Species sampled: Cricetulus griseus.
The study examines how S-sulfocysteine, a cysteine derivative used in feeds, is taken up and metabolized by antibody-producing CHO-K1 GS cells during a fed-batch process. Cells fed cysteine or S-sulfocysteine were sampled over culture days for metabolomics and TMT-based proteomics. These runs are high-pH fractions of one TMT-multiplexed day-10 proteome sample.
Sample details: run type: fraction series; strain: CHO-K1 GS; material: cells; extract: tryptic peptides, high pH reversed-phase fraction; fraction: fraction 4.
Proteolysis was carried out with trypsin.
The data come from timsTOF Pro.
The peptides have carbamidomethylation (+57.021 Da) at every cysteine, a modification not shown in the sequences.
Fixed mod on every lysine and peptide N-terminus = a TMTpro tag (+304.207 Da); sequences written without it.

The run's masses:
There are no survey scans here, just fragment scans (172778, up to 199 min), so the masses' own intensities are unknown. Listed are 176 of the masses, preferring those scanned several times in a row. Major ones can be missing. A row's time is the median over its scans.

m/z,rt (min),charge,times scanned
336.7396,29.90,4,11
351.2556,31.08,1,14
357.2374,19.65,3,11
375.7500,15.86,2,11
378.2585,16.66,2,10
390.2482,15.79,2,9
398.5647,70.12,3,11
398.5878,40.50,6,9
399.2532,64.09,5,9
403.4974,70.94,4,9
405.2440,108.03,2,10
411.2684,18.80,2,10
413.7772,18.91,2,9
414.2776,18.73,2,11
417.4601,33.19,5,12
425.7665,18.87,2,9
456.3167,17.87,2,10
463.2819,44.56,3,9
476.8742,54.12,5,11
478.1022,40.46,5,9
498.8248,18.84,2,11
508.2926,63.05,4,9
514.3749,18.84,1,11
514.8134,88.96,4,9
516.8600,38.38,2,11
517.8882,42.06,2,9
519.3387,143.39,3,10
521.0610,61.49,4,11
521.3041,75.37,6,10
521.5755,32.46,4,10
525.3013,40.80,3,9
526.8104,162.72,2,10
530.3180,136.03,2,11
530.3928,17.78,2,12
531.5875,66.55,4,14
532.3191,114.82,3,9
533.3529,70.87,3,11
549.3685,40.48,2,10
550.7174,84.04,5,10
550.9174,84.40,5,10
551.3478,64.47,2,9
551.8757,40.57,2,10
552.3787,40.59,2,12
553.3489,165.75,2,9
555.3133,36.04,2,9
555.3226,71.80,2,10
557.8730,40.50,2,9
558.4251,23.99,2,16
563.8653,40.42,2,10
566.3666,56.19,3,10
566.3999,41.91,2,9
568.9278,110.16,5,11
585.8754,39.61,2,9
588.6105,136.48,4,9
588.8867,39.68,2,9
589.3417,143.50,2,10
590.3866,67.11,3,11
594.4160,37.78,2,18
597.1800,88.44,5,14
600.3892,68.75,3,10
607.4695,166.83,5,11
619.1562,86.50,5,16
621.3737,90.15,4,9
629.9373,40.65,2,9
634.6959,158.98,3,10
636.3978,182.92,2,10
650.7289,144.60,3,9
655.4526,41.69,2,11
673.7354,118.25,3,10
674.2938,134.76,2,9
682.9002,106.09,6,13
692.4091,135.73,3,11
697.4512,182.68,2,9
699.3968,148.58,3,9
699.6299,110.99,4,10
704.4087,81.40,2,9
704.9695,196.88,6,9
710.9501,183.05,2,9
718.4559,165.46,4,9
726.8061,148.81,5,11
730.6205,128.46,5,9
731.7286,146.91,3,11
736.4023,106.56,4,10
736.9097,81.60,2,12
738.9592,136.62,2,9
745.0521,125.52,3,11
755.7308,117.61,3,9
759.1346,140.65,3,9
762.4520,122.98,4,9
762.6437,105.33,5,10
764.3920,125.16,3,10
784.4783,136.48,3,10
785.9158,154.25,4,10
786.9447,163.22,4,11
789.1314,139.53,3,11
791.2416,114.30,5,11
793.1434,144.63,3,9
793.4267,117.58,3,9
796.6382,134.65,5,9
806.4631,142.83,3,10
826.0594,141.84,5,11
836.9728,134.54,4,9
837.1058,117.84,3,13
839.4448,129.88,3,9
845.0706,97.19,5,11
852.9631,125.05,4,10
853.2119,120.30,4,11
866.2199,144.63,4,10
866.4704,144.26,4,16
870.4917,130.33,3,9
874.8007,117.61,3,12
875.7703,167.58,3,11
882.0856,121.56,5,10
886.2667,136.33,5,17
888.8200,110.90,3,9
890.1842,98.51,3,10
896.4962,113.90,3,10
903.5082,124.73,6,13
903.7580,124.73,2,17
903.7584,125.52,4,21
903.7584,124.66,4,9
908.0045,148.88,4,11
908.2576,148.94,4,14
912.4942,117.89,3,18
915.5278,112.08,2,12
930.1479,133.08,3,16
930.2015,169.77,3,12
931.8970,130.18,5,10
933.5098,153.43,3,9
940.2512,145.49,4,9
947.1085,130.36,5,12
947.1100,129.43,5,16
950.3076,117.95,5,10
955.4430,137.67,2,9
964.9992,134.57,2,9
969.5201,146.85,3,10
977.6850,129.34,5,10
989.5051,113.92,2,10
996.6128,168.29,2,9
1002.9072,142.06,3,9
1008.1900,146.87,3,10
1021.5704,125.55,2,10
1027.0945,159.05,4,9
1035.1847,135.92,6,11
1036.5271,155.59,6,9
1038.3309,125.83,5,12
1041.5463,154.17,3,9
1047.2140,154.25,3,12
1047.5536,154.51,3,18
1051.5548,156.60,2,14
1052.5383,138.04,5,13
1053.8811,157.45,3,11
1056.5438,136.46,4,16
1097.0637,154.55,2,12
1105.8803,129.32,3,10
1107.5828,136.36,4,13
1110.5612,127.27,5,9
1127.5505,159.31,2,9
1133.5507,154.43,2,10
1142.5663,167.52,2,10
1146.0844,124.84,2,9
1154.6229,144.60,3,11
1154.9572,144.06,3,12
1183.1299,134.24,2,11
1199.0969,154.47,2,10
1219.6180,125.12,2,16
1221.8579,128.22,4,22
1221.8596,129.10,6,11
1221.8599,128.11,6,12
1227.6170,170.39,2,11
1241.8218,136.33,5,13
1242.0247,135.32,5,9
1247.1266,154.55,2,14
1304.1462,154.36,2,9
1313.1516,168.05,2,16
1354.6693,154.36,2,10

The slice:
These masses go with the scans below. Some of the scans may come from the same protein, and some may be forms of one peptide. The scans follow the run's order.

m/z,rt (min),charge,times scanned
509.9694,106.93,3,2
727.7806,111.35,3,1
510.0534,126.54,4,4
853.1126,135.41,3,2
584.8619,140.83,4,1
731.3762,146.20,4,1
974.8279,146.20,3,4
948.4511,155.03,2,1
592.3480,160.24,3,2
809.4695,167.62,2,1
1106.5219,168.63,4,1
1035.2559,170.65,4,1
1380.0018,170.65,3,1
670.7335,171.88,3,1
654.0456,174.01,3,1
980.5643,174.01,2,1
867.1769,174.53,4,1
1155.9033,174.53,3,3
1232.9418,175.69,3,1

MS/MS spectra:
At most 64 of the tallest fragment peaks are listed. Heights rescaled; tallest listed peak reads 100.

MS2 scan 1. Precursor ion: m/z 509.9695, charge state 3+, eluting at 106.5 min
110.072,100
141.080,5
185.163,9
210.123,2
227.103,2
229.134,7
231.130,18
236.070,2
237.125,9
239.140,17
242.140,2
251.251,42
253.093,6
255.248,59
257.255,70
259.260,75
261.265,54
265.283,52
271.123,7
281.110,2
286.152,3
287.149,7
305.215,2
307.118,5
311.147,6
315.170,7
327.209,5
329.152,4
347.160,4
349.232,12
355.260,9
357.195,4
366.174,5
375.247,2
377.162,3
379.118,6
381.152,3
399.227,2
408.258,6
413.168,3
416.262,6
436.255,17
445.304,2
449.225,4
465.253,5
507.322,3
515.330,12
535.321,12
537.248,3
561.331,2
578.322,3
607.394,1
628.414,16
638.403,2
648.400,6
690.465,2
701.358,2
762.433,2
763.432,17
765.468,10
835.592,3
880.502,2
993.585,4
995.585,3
Fragment annotation: Imm-H at 110.072, b1 at 436.255, b4 at 763.432, y5 at 628.414, y4 at 515.330, b2 at 535.321, y6 at 765.468, a1 at 408.258, y3 at 416.262, b3 at 648.400, int LDH at 366.174, y8 at 993.585, y2-NH3 at 286.152, a2 at 507.322, tag ion at 305.215, y7 at 880.502
Top hit: MVLDHLVIQR (confidence 0.99)

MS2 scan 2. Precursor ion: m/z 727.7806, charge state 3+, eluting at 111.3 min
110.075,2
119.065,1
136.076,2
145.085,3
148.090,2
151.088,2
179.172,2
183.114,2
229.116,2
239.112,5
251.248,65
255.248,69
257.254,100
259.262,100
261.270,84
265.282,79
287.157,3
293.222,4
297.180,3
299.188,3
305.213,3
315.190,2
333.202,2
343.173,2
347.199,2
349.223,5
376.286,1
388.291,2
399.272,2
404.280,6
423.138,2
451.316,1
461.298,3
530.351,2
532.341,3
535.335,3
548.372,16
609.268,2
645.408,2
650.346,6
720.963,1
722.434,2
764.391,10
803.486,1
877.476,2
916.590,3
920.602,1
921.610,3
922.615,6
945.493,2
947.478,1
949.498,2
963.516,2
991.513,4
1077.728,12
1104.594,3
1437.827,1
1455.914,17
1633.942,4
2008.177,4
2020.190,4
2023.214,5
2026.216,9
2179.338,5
Fragment annotation: y2 at 548.372, y4 at 1077.728, b4 at 764.391, b3 at 650.346, b1 at 404.280, b6 at 991.513, b9 at 1633.942, b7 at 1104.594, tag ion at 305.213, a6 at 963.516, b5 at 877.476, y1 at 451.316, a1 at 376.286
Top hit: VMDNLNLPKPK (confidence 0.90)

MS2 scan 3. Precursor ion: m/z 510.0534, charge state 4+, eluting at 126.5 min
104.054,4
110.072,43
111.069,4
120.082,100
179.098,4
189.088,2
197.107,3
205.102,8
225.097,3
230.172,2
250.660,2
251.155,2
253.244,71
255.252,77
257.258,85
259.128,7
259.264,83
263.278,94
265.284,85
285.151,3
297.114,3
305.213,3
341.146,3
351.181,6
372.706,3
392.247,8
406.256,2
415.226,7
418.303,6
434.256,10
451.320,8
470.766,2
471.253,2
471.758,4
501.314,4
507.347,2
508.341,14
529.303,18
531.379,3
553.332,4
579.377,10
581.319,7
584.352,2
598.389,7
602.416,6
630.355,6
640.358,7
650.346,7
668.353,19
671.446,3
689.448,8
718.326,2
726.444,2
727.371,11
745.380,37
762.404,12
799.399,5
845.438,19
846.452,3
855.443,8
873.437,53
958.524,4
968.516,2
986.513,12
Fragment annotation: Imm-F at 120.082, b5 at 873.437, Imm-H at 110.072, b4 at 745.380, a5 at 845.438, b2 at 529.303, y2 at 508.341, b6 at 986.513, b4-H2O at 727.371, y3 at 579.377, y1 at 451.320, b1 at 392.247, b3 at 630.355, a6 at 958.524, a2 at 501.314, tag ion at 305.213, y4 at 726.444, b6-H2O at 968.516
Top hit: SHTDQLVLIFAGK (confidence 0.99)

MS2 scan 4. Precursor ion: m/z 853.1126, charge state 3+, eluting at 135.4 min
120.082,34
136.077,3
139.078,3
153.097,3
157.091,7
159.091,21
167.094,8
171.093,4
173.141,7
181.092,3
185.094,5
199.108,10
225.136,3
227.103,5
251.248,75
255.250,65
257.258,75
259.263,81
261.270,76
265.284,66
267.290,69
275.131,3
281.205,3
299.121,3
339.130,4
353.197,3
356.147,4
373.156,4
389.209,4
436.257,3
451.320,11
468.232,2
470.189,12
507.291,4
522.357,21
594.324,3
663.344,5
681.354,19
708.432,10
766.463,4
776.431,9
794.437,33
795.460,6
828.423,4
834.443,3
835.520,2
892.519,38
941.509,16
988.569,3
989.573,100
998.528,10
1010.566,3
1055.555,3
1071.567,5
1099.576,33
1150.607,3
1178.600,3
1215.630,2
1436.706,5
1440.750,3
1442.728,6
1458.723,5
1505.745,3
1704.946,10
Fragment annotation: y6 at 989.573, y5 at 892.519, Imm-F at 120.082, b5 at 794.437, b8 at 1099.576, Imm-W at 159.091, y2 at 522.357, b4 at 681.354, b6 at 941.509, int PEEN at 470.189, y1 at 451.320, y3 at 708.432, b7 at 998.528, b5-H2O at 776.431, y4 at 795.460, b11-H2O at 1436.706, b4-H2O at 663.344, b2 at 507.291, int PEE at 356.147, y10-H2O at 1440.750, b1 at 436.257, b3 at 594.324, y8-NH3 at 1215.630
Top hit: MASSIFGTPEENPPSWAK (confidence 0.99)

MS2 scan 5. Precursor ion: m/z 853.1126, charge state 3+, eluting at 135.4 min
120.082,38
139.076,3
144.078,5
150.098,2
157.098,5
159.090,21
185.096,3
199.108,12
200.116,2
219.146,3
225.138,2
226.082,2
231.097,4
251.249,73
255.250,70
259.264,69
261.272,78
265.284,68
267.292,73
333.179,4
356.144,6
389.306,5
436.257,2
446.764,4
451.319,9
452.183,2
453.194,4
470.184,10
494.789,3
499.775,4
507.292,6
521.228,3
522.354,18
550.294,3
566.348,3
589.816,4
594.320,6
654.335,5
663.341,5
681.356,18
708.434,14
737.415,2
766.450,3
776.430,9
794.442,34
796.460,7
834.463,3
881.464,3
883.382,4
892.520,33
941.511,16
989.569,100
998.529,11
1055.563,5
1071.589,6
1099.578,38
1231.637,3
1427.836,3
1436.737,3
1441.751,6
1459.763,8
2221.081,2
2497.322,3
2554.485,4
Same precursor as scan 4 and at about the same time. Recurring here: that scan's b6, b7, b8, y1, y2, y3, y5 and y6.
Fragment annotation: y6 at 989.569, Imm-F at 120.082, b8 at 1099.578, b5 at 794.442, y5 at 892.520, Imm-W at 159.090, y2 at 522.354, b4 at 681.356, b6 at 941.511, y3 at 708.434, b7 at 998.529, int PEEN at 470.184, b5-H2O at 776.430, y1 at 451.319, b2 at 507.292, a8 at 1071.589, b3 at 594.320, int PEE at 356.144, b4-H2O at 663.341, y5 2+ at 446.764, a5 at 766.450, b1 at 436.257
Top hit: MASSIFGTPEENPPSWAK (confidence 0.99)

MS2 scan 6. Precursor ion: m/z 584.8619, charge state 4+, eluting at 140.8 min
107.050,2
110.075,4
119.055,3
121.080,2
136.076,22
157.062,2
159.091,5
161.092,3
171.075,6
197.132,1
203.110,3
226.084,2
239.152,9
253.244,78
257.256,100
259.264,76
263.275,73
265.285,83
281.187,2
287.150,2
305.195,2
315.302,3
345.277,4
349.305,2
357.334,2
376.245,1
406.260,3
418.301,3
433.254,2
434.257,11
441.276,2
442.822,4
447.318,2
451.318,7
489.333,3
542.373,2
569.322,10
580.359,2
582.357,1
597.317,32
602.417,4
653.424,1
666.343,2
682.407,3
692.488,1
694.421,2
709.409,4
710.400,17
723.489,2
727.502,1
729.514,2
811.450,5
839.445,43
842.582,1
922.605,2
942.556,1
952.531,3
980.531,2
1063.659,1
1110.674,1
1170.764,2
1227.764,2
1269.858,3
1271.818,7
Fragment annotation: b4 at 839.445, b2 at 597.317, Imm-Y at 136.076, b3 at 710.400, b1 at 434.257, a2 at 569.322, y6 at 1271.818, y1 at 451.318, a4 at 811.450, a3 at 682.407, b5 at 952.531, a1 at 406.260, parent-H2O 4+ at 580.359, y5 at 1170.764, y4 2+ at 542.373
Top hit: EYIEIITSSIKK (confidence 0.99)

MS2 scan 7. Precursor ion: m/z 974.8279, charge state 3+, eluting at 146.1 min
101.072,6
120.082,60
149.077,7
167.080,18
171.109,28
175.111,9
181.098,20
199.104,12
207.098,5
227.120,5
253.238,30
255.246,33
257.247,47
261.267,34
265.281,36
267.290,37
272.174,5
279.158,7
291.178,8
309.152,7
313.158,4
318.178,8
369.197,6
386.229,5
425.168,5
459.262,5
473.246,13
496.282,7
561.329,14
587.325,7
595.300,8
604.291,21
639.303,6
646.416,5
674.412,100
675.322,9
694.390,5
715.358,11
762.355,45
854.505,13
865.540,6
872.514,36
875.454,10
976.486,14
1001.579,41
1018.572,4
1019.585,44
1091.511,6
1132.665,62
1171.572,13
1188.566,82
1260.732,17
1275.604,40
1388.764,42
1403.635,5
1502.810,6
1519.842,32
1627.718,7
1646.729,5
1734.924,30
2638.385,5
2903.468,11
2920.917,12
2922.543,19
Fragment annotation: b3 at 674.412, y11 at 1188.566, b7 at 1132.665, Imm-F at 120.082, y7 at 762.355, b6 at 1019.585, b9 at 1388.764, b6-H2O at 1001.579, y12 at 1275.604, b5 at 872.514, b10 at 1519.842, b12 at 1734.924, y5 at 604.291, b8 at 1260.732, y9 at 976.486, b2 at 561.329, y4 at 473.246, b5-H2O at 854.505, y8 at 875.454, y6 at 675.322, b10-NH3 at 1502.810, Imm-Q at 101.072, y10 at 1091.511, a3 at 646.416, int LPTF at 459.262, y13 at 1403.635, y2 at 272.174
Top hit: QQLPTFLQQMQSPDTLSAMSNPR (confidence 0.99)

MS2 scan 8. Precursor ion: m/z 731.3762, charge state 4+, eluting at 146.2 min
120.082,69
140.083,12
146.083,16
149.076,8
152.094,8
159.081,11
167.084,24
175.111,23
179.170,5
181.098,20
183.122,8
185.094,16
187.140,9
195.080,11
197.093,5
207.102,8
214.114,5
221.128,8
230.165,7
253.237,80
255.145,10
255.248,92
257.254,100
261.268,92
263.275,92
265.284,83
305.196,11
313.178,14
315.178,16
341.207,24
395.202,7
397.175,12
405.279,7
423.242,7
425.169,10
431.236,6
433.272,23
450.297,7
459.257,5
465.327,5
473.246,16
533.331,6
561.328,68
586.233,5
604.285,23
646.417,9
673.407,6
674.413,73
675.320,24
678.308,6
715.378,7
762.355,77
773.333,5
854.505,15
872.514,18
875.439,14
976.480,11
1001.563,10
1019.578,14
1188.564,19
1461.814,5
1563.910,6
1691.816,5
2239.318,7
The same neutral mass as scan 7, at another charge and at about the same time. Recurring here: that scan's b6, y4, y5, y6, y7, y8, y9 and y11.
Fragment annotation: y7 at 762.355, b3 at 674.413, Imm-F at 120.082, b2 at 561.328, y6 at 675.320, b1 at 433.272, y5 at 604.285, y11 at 1188.564, b5 at 872.514, y3-NH3 2+ at 185.094, y4 at 473.246, b5-H2O at 854.505, b6 at 1019.578, y8 at 875.439, y9 at 976.480, b6-H2O at 1001.563, y2-NH3 at 255.145, a3 at 646.417, int PTFLQQ at 715.378, a1 at 405.279, a2 at 533.331, int LPTF at 459.257
Top hit: QQLPTFLQQMQSPDTLSAMSNPR (confidence 0.99)

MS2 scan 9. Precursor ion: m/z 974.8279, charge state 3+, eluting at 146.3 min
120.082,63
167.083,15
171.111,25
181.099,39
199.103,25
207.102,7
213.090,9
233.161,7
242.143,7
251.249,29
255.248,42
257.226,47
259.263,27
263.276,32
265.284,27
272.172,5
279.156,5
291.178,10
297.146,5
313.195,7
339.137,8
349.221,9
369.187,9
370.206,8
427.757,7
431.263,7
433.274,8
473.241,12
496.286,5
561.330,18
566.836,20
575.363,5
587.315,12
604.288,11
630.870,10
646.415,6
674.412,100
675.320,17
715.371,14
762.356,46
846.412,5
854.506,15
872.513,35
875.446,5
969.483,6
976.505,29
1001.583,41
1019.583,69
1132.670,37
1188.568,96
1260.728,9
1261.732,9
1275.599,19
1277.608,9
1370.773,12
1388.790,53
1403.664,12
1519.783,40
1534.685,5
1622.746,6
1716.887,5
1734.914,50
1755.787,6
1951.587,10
The same precursor as scan 7 and at about the same time. Shared peaks include that scan's y4, y5, y6, y7, y8, y11, y12 and y13.
Fragment annotation: b3 at 674.412, y11 at 1188.568, b6 at 1019.583, Imm-F at 120.082, b9 at 1388.790, b12 at 1734.914, y7 at 762.356, b6-H2O at 1001.583, b7 at 1132.670, b5 at 872.513, y12 at 1275.599, b2 at 561.330, y6 at 675.320, b5-H2O at 854.506, y13 at 1403.664, int PTFLQ at 587.315, b9-H2O at 1370.773, y4 at 473.241, y5 at 604.288, b8 13C at 1261.732, y3-NH3 at 369.187, b8 at 1260.728, b1 at 433.274, int LQQ at 370.206, a3 at 646.415, y8 at 875.446, b12-H2O at 1716.887, y2 at 272.172, y14 at 1534.685
Top hit: QQLPTFLQQMQSPDTLSAMSNPR (confidence 0.99)

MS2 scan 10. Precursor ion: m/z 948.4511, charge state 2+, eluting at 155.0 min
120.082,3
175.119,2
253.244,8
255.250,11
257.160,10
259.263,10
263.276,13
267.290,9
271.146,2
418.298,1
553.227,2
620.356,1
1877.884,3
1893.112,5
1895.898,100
Fragment annotation: parent at 1895.898, Imm-F at 120.082, y4 at 553.227, y1 at 175.119, b1 at 418.298, b3 at 620.356
Top hit: ISDFLNSFDMSCR (confidence 0.90)

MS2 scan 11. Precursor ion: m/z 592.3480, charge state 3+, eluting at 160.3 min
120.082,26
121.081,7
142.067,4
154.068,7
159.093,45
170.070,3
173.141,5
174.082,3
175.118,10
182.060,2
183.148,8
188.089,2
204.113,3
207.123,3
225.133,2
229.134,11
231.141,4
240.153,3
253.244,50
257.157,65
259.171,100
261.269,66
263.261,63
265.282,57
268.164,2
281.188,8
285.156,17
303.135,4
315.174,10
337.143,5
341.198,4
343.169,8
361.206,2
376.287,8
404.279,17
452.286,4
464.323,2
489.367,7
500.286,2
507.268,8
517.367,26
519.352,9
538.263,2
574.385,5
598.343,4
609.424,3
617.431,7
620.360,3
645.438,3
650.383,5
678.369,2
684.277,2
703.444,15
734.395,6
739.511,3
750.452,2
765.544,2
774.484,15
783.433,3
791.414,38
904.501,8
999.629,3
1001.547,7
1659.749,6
Fragment annotation: Imm-W at 159.093, y8 at 791.414, Imm-F at 120.082, b2 at 517.367, b1 at 404.279, int LGGG at 285.156, b3 at 703.444, b4 at 774.484, y1 at 175.118, a1 at 376.287, y4 at 507.268, y3-NH3 at 343.169, y9 at 904.501, a2 at 489.367, y10 at 1001.547, y7 at 734.395, y5 at 620.360, int PLG at 268.164
Top hit: VIWAPLGGGIFGQR (confidence 0.99)

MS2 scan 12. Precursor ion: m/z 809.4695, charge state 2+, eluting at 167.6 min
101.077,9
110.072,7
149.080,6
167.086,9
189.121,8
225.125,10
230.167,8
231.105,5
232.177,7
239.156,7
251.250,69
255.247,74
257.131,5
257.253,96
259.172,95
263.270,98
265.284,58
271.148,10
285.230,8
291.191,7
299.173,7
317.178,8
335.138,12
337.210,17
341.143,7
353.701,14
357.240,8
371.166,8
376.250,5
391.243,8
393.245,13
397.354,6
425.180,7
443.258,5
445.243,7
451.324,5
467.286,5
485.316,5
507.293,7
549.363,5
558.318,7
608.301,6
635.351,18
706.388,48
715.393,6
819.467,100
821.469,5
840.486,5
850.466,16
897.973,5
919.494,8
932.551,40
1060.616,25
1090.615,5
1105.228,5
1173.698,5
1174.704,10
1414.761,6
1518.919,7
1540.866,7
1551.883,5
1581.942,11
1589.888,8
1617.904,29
Fragment annotation: b5 at 819.467, b4 at 706.388, b6 at 932.551, b7 at 1060.616, b3 at 635.351, y2 at 189.121, y3 at 317.178, y4 at 445.243, b2 at 507.293, y5 at 558.318, y3-H2O at 299.173, b8 at 1173.698, b1 at 376.250
Top hit: AMQALLQIQQGL (confidence 0.99)

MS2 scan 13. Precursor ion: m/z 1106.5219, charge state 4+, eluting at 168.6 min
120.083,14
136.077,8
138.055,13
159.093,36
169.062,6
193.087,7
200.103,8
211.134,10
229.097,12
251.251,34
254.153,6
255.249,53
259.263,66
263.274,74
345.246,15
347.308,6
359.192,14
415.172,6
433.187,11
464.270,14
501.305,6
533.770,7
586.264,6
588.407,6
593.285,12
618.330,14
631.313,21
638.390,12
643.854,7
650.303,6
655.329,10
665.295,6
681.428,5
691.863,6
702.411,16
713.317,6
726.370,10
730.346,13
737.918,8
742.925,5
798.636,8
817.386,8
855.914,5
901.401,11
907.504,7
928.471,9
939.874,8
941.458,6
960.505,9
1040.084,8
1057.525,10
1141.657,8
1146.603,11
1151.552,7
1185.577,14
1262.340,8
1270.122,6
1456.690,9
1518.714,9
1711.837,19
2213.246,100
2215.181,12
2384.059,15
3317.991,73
Fragment annotation: y6 at 631.313, b12 at 1711.837, b7 at 1185.577, Imm-F at 120.083, b5 at 928.471, y8 at 817.386, Imm-Y at 136.077
Top hit: MYTDIQEPMLNAAQEQFGGNPFASLVSSTSSGEGSQPSR (confidence 0.60)

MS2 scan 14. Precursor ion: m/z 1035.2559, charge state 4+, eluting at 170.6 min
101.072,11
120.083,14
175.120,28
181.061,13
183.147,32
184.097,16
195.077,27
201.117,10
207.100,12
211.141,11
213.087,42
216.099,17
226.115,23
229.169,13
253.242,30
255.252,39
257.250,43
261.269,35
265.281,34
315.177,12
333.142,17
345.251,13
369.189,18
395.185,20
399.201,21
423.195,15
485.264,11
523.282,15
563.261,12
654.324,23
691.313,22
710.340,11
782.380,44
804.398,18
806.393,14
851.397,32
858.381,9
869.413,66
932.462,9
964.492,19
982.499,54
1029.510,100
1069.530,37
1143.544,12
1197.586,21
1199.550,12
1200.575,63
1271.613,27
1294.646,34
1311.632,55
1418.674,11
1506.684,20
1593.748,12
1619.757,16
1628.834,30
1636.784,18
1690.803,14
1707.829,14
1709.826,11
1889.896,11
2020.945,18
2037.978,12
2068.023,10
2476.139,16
Fragment annotation: y8 at 1029.510, b5 at 869.413, y10 at 1200.575, b9 at 1311.632, b6 at 982.499, b4 at 782.380, int PD at 213.087, b7 at 1069.530, b5-H2O at 851.397, int PL-CO at 183.147, y14 at 1628.834, y1 at 175.120, y11 at 1271.613, b3 at 654.324, y5 at 691.313, b8 at 1197.586, b11-NH3 at 1506.684, b6-H2O at 964.492, b16-NH3 at 2020.945, y6 at 804.398, b12 at 1636.784, int QS at 216.099, b12-NH3 at 1619.757, b2 at 523.282, y14-NH3 2+ at 806.393, Imm-F at 120.083, b13-NH3 at 1690.803, b13 at 1707.829, b16 at 2037.978, y4 at 563.261, y9 at 1143.544, b15-NH3 at 1889.896, y12 at 1418.674, Imm-Q at 101.072, int PL at 211.141, y7 at 932.462
Top hit: SMMQSLSQNPDLAAQMMLNNPLFAGNPQLQEQMR (confidence 0.99)

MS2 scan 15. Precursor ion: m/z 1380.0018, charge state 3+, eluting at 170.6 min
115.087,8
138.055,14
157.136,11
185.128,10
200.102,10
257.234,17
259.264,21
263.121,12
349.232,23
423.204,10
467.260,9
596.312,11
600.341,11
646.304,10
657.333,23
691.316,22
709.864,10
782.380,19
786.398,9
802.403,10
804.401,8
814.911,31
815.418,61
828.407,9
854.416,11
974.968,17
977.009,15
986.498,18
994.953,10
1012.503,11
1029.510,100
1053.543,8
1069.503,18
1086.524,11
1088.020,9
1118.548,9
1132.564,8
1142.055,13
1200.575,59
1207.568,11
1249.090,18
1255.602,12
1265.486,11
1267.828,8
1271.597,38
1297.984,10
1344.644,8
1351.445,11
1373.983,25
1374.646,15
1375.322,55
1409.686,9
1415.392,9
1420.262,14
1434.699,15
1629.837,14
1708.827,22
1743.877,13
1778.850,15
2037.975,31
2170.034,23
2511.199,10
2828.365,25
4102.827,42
Same neutral mass as scan 14, in a different charge state and at about the same time. Recurring here: scan 14's b4, b16, y5, y6, y8, y10 and y11.
Fragment annotation: y8 at 1029.510, y10 at 1200.575, y11 at 1271.597, b16 at 2037.975, y14 2+ at 814.911, parent-H2O 3+ at 1373.983, y5 at 691.316, b4 at 782.380, b14 at 1778.850, y21-NH3 2+ at 1207.568, y6-H2O at 786.398, int PQLQ at 467.260, y6 at 804.401
Top hit: SMMQSLSQNPDLAAQMMLNNPLFAGNPQLQEQMR (confidence 0.90)

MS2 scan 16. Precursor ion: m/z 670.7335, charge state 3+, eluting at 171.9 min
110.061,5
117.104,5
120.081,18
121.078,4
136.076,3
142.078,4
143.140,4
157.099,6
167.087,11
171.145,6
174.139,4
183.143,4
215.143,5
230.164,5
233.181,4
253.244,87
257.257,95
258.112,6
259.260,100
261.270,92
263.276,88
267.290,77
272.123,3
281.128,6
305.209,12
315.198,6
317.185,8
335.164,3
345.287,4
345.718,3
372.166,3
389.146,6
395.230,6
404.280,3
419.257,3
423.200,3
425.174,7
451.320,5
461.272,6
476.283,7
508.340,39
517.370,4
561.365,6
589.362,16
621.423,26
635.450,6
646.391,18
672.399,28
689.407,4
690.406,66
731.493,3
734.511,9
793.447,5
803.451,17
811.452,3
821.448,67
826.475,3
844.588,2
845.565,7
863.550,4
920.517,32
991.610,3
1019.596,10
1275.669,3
Fragment annotation: b5 at 821.448, b4 at 690.406, y2 at 508.340, b6 at 920.517, b4-H2O at 672.399, y3 at 621.423, b3 at 589.362, b7 at 1019.596, y4 at 734.511, b2 at 476.283, a3 at 561.365, y1 at 451.320, y5 at 863.550, b1 at 419.257, y6 at 991.610
Top hit: NGLTMVVQELLGK (confidence 0.99)

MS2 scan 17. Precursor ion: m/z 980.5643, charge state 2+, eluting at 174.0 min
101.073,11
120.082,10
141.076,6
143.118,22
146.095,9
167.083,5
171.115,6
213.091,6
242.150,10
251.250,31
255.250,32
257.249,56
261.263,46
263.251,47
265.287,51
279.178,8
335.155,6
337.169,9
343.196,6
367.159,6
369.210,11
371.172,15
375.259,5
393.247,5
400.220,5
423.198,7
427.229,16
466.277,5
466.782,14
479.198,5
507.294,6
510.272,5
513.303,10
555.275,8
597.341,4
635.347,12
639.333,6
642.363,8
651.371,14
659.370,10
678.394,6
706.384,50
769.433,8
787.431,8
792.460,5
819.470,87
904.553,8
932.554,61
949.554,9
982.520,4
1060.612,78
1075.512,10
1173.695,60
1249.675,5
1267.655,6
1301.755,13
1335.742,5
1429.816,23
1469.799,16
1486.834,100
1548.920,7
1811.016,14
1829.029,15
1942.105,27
Compared with scan 12, the neutral mass is about 342.19 Da heavier. Recurring here: that scan's b2, b3, b4, b5, b6, b7 and b8. Moved by the same mass: that scan's y3 to 659.370 (y6 here), y4 to 787.431 (y7 here).
Fragment annotation: b11 at 1486.834, b5 at 819.470, b7 at 1060.612, b6 at 932.554, b8 at 1173.695, b4 at 706.384, b10 at 1429.816, int IQQG at 427.229, b11-NH3 at 1469.799, b14 at 1829.029, b14-H2O at 1811.016, b9 at 1301.755, b3 at 635.347, int LQ at 242.150, y5-H2O at 513.303, y6 at 659.370, y7 at 787.431, a6 at 904.553, a4 at 678.394, b2 at 507.294, y3-H2O at 343.196, int GLQT at 400.220
Top hit: AMQALLQIQQGLQTL (confidence 0.99)

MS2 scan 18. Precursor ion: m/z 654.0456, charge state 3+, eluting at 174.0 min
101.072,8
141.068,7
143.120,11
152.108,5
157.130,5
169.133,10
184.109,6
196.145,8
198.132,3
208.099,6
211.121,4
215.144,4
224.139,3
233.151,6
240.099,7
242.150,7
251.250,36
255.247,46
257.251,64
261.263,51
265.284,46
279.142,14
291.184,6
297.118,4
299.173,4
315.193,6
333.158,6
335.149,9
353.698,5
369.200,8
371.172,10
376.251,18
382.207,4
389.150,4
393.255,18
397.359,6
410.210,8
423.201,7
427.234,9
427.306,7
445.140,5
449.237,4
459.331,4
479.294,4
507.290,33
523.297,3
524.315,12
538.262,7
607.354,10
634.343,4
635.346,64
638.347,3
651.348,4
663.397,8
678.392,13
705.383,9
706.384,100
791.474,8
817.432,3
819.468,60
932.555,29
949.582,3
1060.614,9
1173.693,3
The same neutral mass as scan 17, at another charge and at about the same time. Recurring here: scan 17's b2, b3, b4, b5, b6, b7 and b8.
Fragment annotation: b4 at 706.384, b3 at 635.346, b5 at 819.468, b2 at 507.290, b6 at 932.555, b1 at 376.251, a4 at 678.392, a3 at 607.354, b7 at 1060.614, Imm-Q at 101.072, a5 at 791.474, y2 at 233.151, a2 at 479.294, b8 at 1173.693
Top hit: AMQALLQIQQGLQTL (confidence 0.99)

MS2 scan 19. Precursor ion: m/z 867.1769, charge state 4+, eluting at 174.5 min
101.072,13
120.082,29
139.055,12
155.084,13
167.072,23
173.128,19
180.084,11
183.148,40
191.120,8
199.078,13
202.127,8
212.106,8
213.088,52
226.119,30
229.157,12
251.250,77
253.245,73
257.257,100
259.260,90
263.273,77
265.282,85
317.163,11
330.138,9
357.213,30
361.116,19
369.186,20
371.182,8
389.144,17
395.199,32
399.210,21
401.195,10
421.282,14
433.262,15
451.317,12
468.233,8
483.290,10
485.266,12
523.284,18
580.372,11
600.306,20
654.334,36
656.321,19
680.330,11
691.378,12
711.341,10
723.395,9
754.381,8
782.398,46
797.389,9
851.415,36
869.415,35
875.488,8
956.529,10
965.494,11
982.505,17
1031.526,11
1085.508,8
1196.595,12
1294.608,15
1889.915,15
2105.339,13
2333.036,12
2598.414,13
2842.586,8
Compared with scan 14, this peptide measures about 672.32 Da lighter. The peaks in common include scan 14's b2, b3, b4, b5 and b6. Moved by the same mass: scan 14's y14 to 956.529 (y9 here).
Fragment annotation: b4 at 782.398, b3 at 654.334, b5-H2O at 851.415, b5 at 869.415, y3 at 357.213, Imm-F at 120.082, b2 at 523.284, b6 at 982.505, b15-NH3 at 1889.915, b9-NH3 at 1294.608, Imm-Q at 101.072, b6-NH3 at 965.494, y9 at 956.529
Top hit: SMMQSLSQNPDLAAQMMLNNPLFAGNPQL (confidence 0.90)

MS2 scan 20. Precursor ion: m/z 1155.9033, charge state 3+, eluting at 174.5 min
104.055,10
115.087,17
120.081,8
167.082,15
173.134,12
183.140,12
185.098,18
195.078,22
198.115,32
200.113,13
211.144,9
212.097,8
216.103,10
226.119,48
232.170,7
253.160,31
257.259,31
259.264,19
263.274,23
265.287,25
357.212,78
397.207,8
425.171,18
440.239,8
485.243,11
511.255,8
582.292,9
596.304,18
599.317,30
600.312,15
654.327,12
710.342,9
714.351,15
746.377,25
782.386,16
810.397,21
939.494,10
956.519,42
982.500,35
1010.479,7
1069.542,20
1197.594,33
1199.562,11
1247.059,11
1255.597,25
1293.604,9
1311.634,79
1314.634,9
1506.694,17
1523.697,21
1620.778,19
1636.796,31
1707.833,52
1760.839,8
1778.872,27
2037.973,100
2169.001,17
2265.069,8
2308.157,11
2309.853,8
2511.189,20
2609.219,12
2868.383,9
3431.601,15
The same neutral mass as scan 19, at another charge and at about the same time. Recurring here: that scan's b3, b4, b6, y3 and y9.
Fragment annotation: b16 at 2037.973, b9 at 1311.634, y3 at 357.212, b13 at 1707.833, int PQ at 226.119, y9 at 956.519, b6 at 982.500, b8 at 1197.594, b12 at 1636.796, y6 at 599.317, b14 at 1778.872, y7 at 746.377, b7 at 1069.542, int PDLAAQ at 596.304, b11-NH3 at 1506.694, b17 at 2169.001, b4 at 782.386, int PLFAGN at 600.312, b3 at 654.327, y9-NH3 at 939.494, Imm-M at 104.055, int PL at 211.144, y6-NH3 at 582.292, b18-NH3 at 2265.069, y5-NH3 at 511.255, int PDLA at 397.207, Imm-F at 120.081
Top hit: SMMQSLSQNPDLAAQMMLNNPLFAGNPQL (confidence 0.99)

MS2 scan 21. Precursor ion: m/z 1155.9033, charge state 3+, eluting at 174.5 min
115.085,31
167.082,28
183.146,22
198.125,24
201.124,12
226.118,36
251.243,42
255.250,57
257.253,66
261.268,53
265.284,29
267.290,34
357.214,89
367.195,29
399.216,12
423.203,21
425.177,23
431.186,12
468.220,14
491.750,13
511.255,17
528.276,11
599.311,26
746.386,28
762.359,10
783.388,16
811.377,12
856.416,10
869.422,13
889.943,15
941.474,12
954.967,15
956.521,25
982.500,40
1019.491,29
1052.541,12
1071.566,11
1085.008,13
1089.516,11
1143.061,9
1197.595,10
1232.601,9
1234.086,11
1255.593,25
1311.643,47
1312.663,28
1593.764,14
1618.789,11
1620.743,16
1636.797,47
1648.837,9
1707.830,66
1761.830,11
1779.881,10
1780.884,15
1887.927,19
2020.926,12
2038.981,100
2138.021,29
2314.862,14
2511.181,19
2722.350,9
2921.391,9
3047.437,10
The same precursor as scan 20 and at about the same time. Shared peaks include that scan's b8, b9, b12, b13, y3, y6, y7 and y9.
Fragment annotation: y3 at 357.214, b13 at 1707.830, b9 at 1311.643, b12 at 1636.797, b6 at 982.500, y20-NH3 at 2138.021, y7 at 746.386, y6 at 599.311, y9 at 956.521, y5-NH3 at 511.255, b5 at 869.422, b16-NH3 at 2020.926, b14-NH3 at 1761.830, y5 at 528.276, b12-H2O at 1618.789, b8 at 1197.595, b24-NH3 at 2921.391
Top hit: SMMQSLSQNPDLAAQMMLNNPLFAGNPQL (confidence 0.90)

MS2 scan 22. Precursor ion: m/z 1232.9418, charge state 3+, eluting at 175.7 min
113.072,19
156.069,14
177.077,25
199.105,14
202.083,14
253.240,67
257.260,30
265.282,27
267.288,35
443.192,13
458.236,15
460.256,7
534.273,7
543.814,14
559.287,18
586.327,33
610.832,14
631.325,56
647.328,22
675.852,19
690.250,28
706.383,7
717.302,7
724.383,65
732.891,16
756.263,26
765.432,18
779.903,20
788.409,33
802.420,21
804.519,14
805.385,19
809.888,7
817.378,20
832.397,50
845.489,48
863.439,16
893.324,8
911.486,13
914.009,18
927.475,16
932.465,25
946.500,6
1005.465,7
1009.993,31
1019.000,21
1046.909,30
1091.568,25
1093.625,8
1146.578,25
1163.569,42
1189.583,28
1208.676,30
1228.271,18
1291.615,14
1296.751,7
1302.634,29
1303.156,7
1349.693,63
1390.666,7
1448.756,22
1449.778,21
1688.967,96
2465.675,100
Fragment annotation: y5 at 631.325, y7 at 832.397, y10 at 1163.569, y8-H2O at 927.475, y11 at 1291.615, y12 at 1390.666, y4 at 534.273
Top hit: QLLSNPEMMVQIMENPFVQSMLSNPDLMR (confidence 0.60)

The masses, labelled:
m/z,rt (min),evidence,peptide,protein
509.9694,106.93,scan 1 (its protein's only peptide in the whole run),MVLDHLVIQR,Chromodomain-helicase-DNA-binding protein 2 (A0A061II64) (rests on one peptide)
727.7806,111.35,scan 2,VMDNLNLPKPK,Ethe1
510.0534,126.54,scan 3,SHTDQLVLIFAGK,Ubqln1
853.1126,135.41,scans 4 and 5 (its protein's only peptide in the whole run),MASSIFGTPEENPPSWAK,"5'(3')-deoxyribonucleotidase, cytosolic type (G3GTF3) (rests on one peptide)"
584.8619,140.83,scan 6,EYIEIITSSIKK,Protein BRICK1 (G3GX38)
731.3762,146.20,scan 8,QQLPTFLQQMQSPDTLSAMSNPR,Ubqln1
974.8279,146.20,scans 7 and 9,QQLPTFLQQMQSPDTLSAMSNPR,Ubqln1
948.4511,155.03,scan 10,ISDFLNSFDMSCR,Protein BRICK1 (G3GX38)
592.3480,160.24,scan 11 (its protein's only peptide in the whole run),VIWAPLGGGIFGQR,Rho GTPase activating protein 22 (A0A8C2MWR4) (rests on one peptide)
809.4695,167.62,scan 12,AMQALLQIQQGL,Ubqln1
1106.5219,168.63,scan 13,MYTDIQEPMLNAAQEQFGGNPFASLVSSTSSGEGSQPSR (uncertain),"Ubqln1, if the peptide is right"
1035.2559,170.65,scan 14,SMMQSLSQNPDLAAQMMLNNPLFAGNPQLQEQMR,Ubqln1
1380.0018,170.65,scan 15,SMMQSLSQNPDLAAQMMLNNPLFAGNPQLQEQMR,Ubqln1
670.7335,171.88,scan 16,NGLTMVVQELLGK,Ankrd28
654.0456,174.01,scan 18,AMQALLQIQQGLQTL,Ubqln1
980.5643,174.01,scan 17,AMQALLQIQQGLQTL,Ubqln1
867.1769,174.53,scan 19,SMMQSLSQNPDLAAQMMLNNPLFAGNPQL,Ubqln1
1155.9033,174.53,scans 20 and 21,SMMQSLSQNPDLAAQMMLNNPLFAGNPQL,Ubqln1
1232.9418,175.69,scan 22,QLLSNPEMMVQIMENPFVQSMLSNPDLMR (uncertain),"Ubqln1, if the peptide is right"

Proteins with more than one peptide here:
- Scans 3, 7, 8, 9, 12, 14, 15, 17, 18, 19, 20 and 21: 6 peptides of Ubiquilin 1 (Ubqln1, A0A8C2LS57). These scans cover residues 63-75 and 394-465 of its 581 residues. Scans 13 and 22 may belong here too.
- Scans 6 and 10: 2 peptides of Protein BRICK1 (I79_002350, G3GX38). These scans cover residues 20-44 of its 89 residues.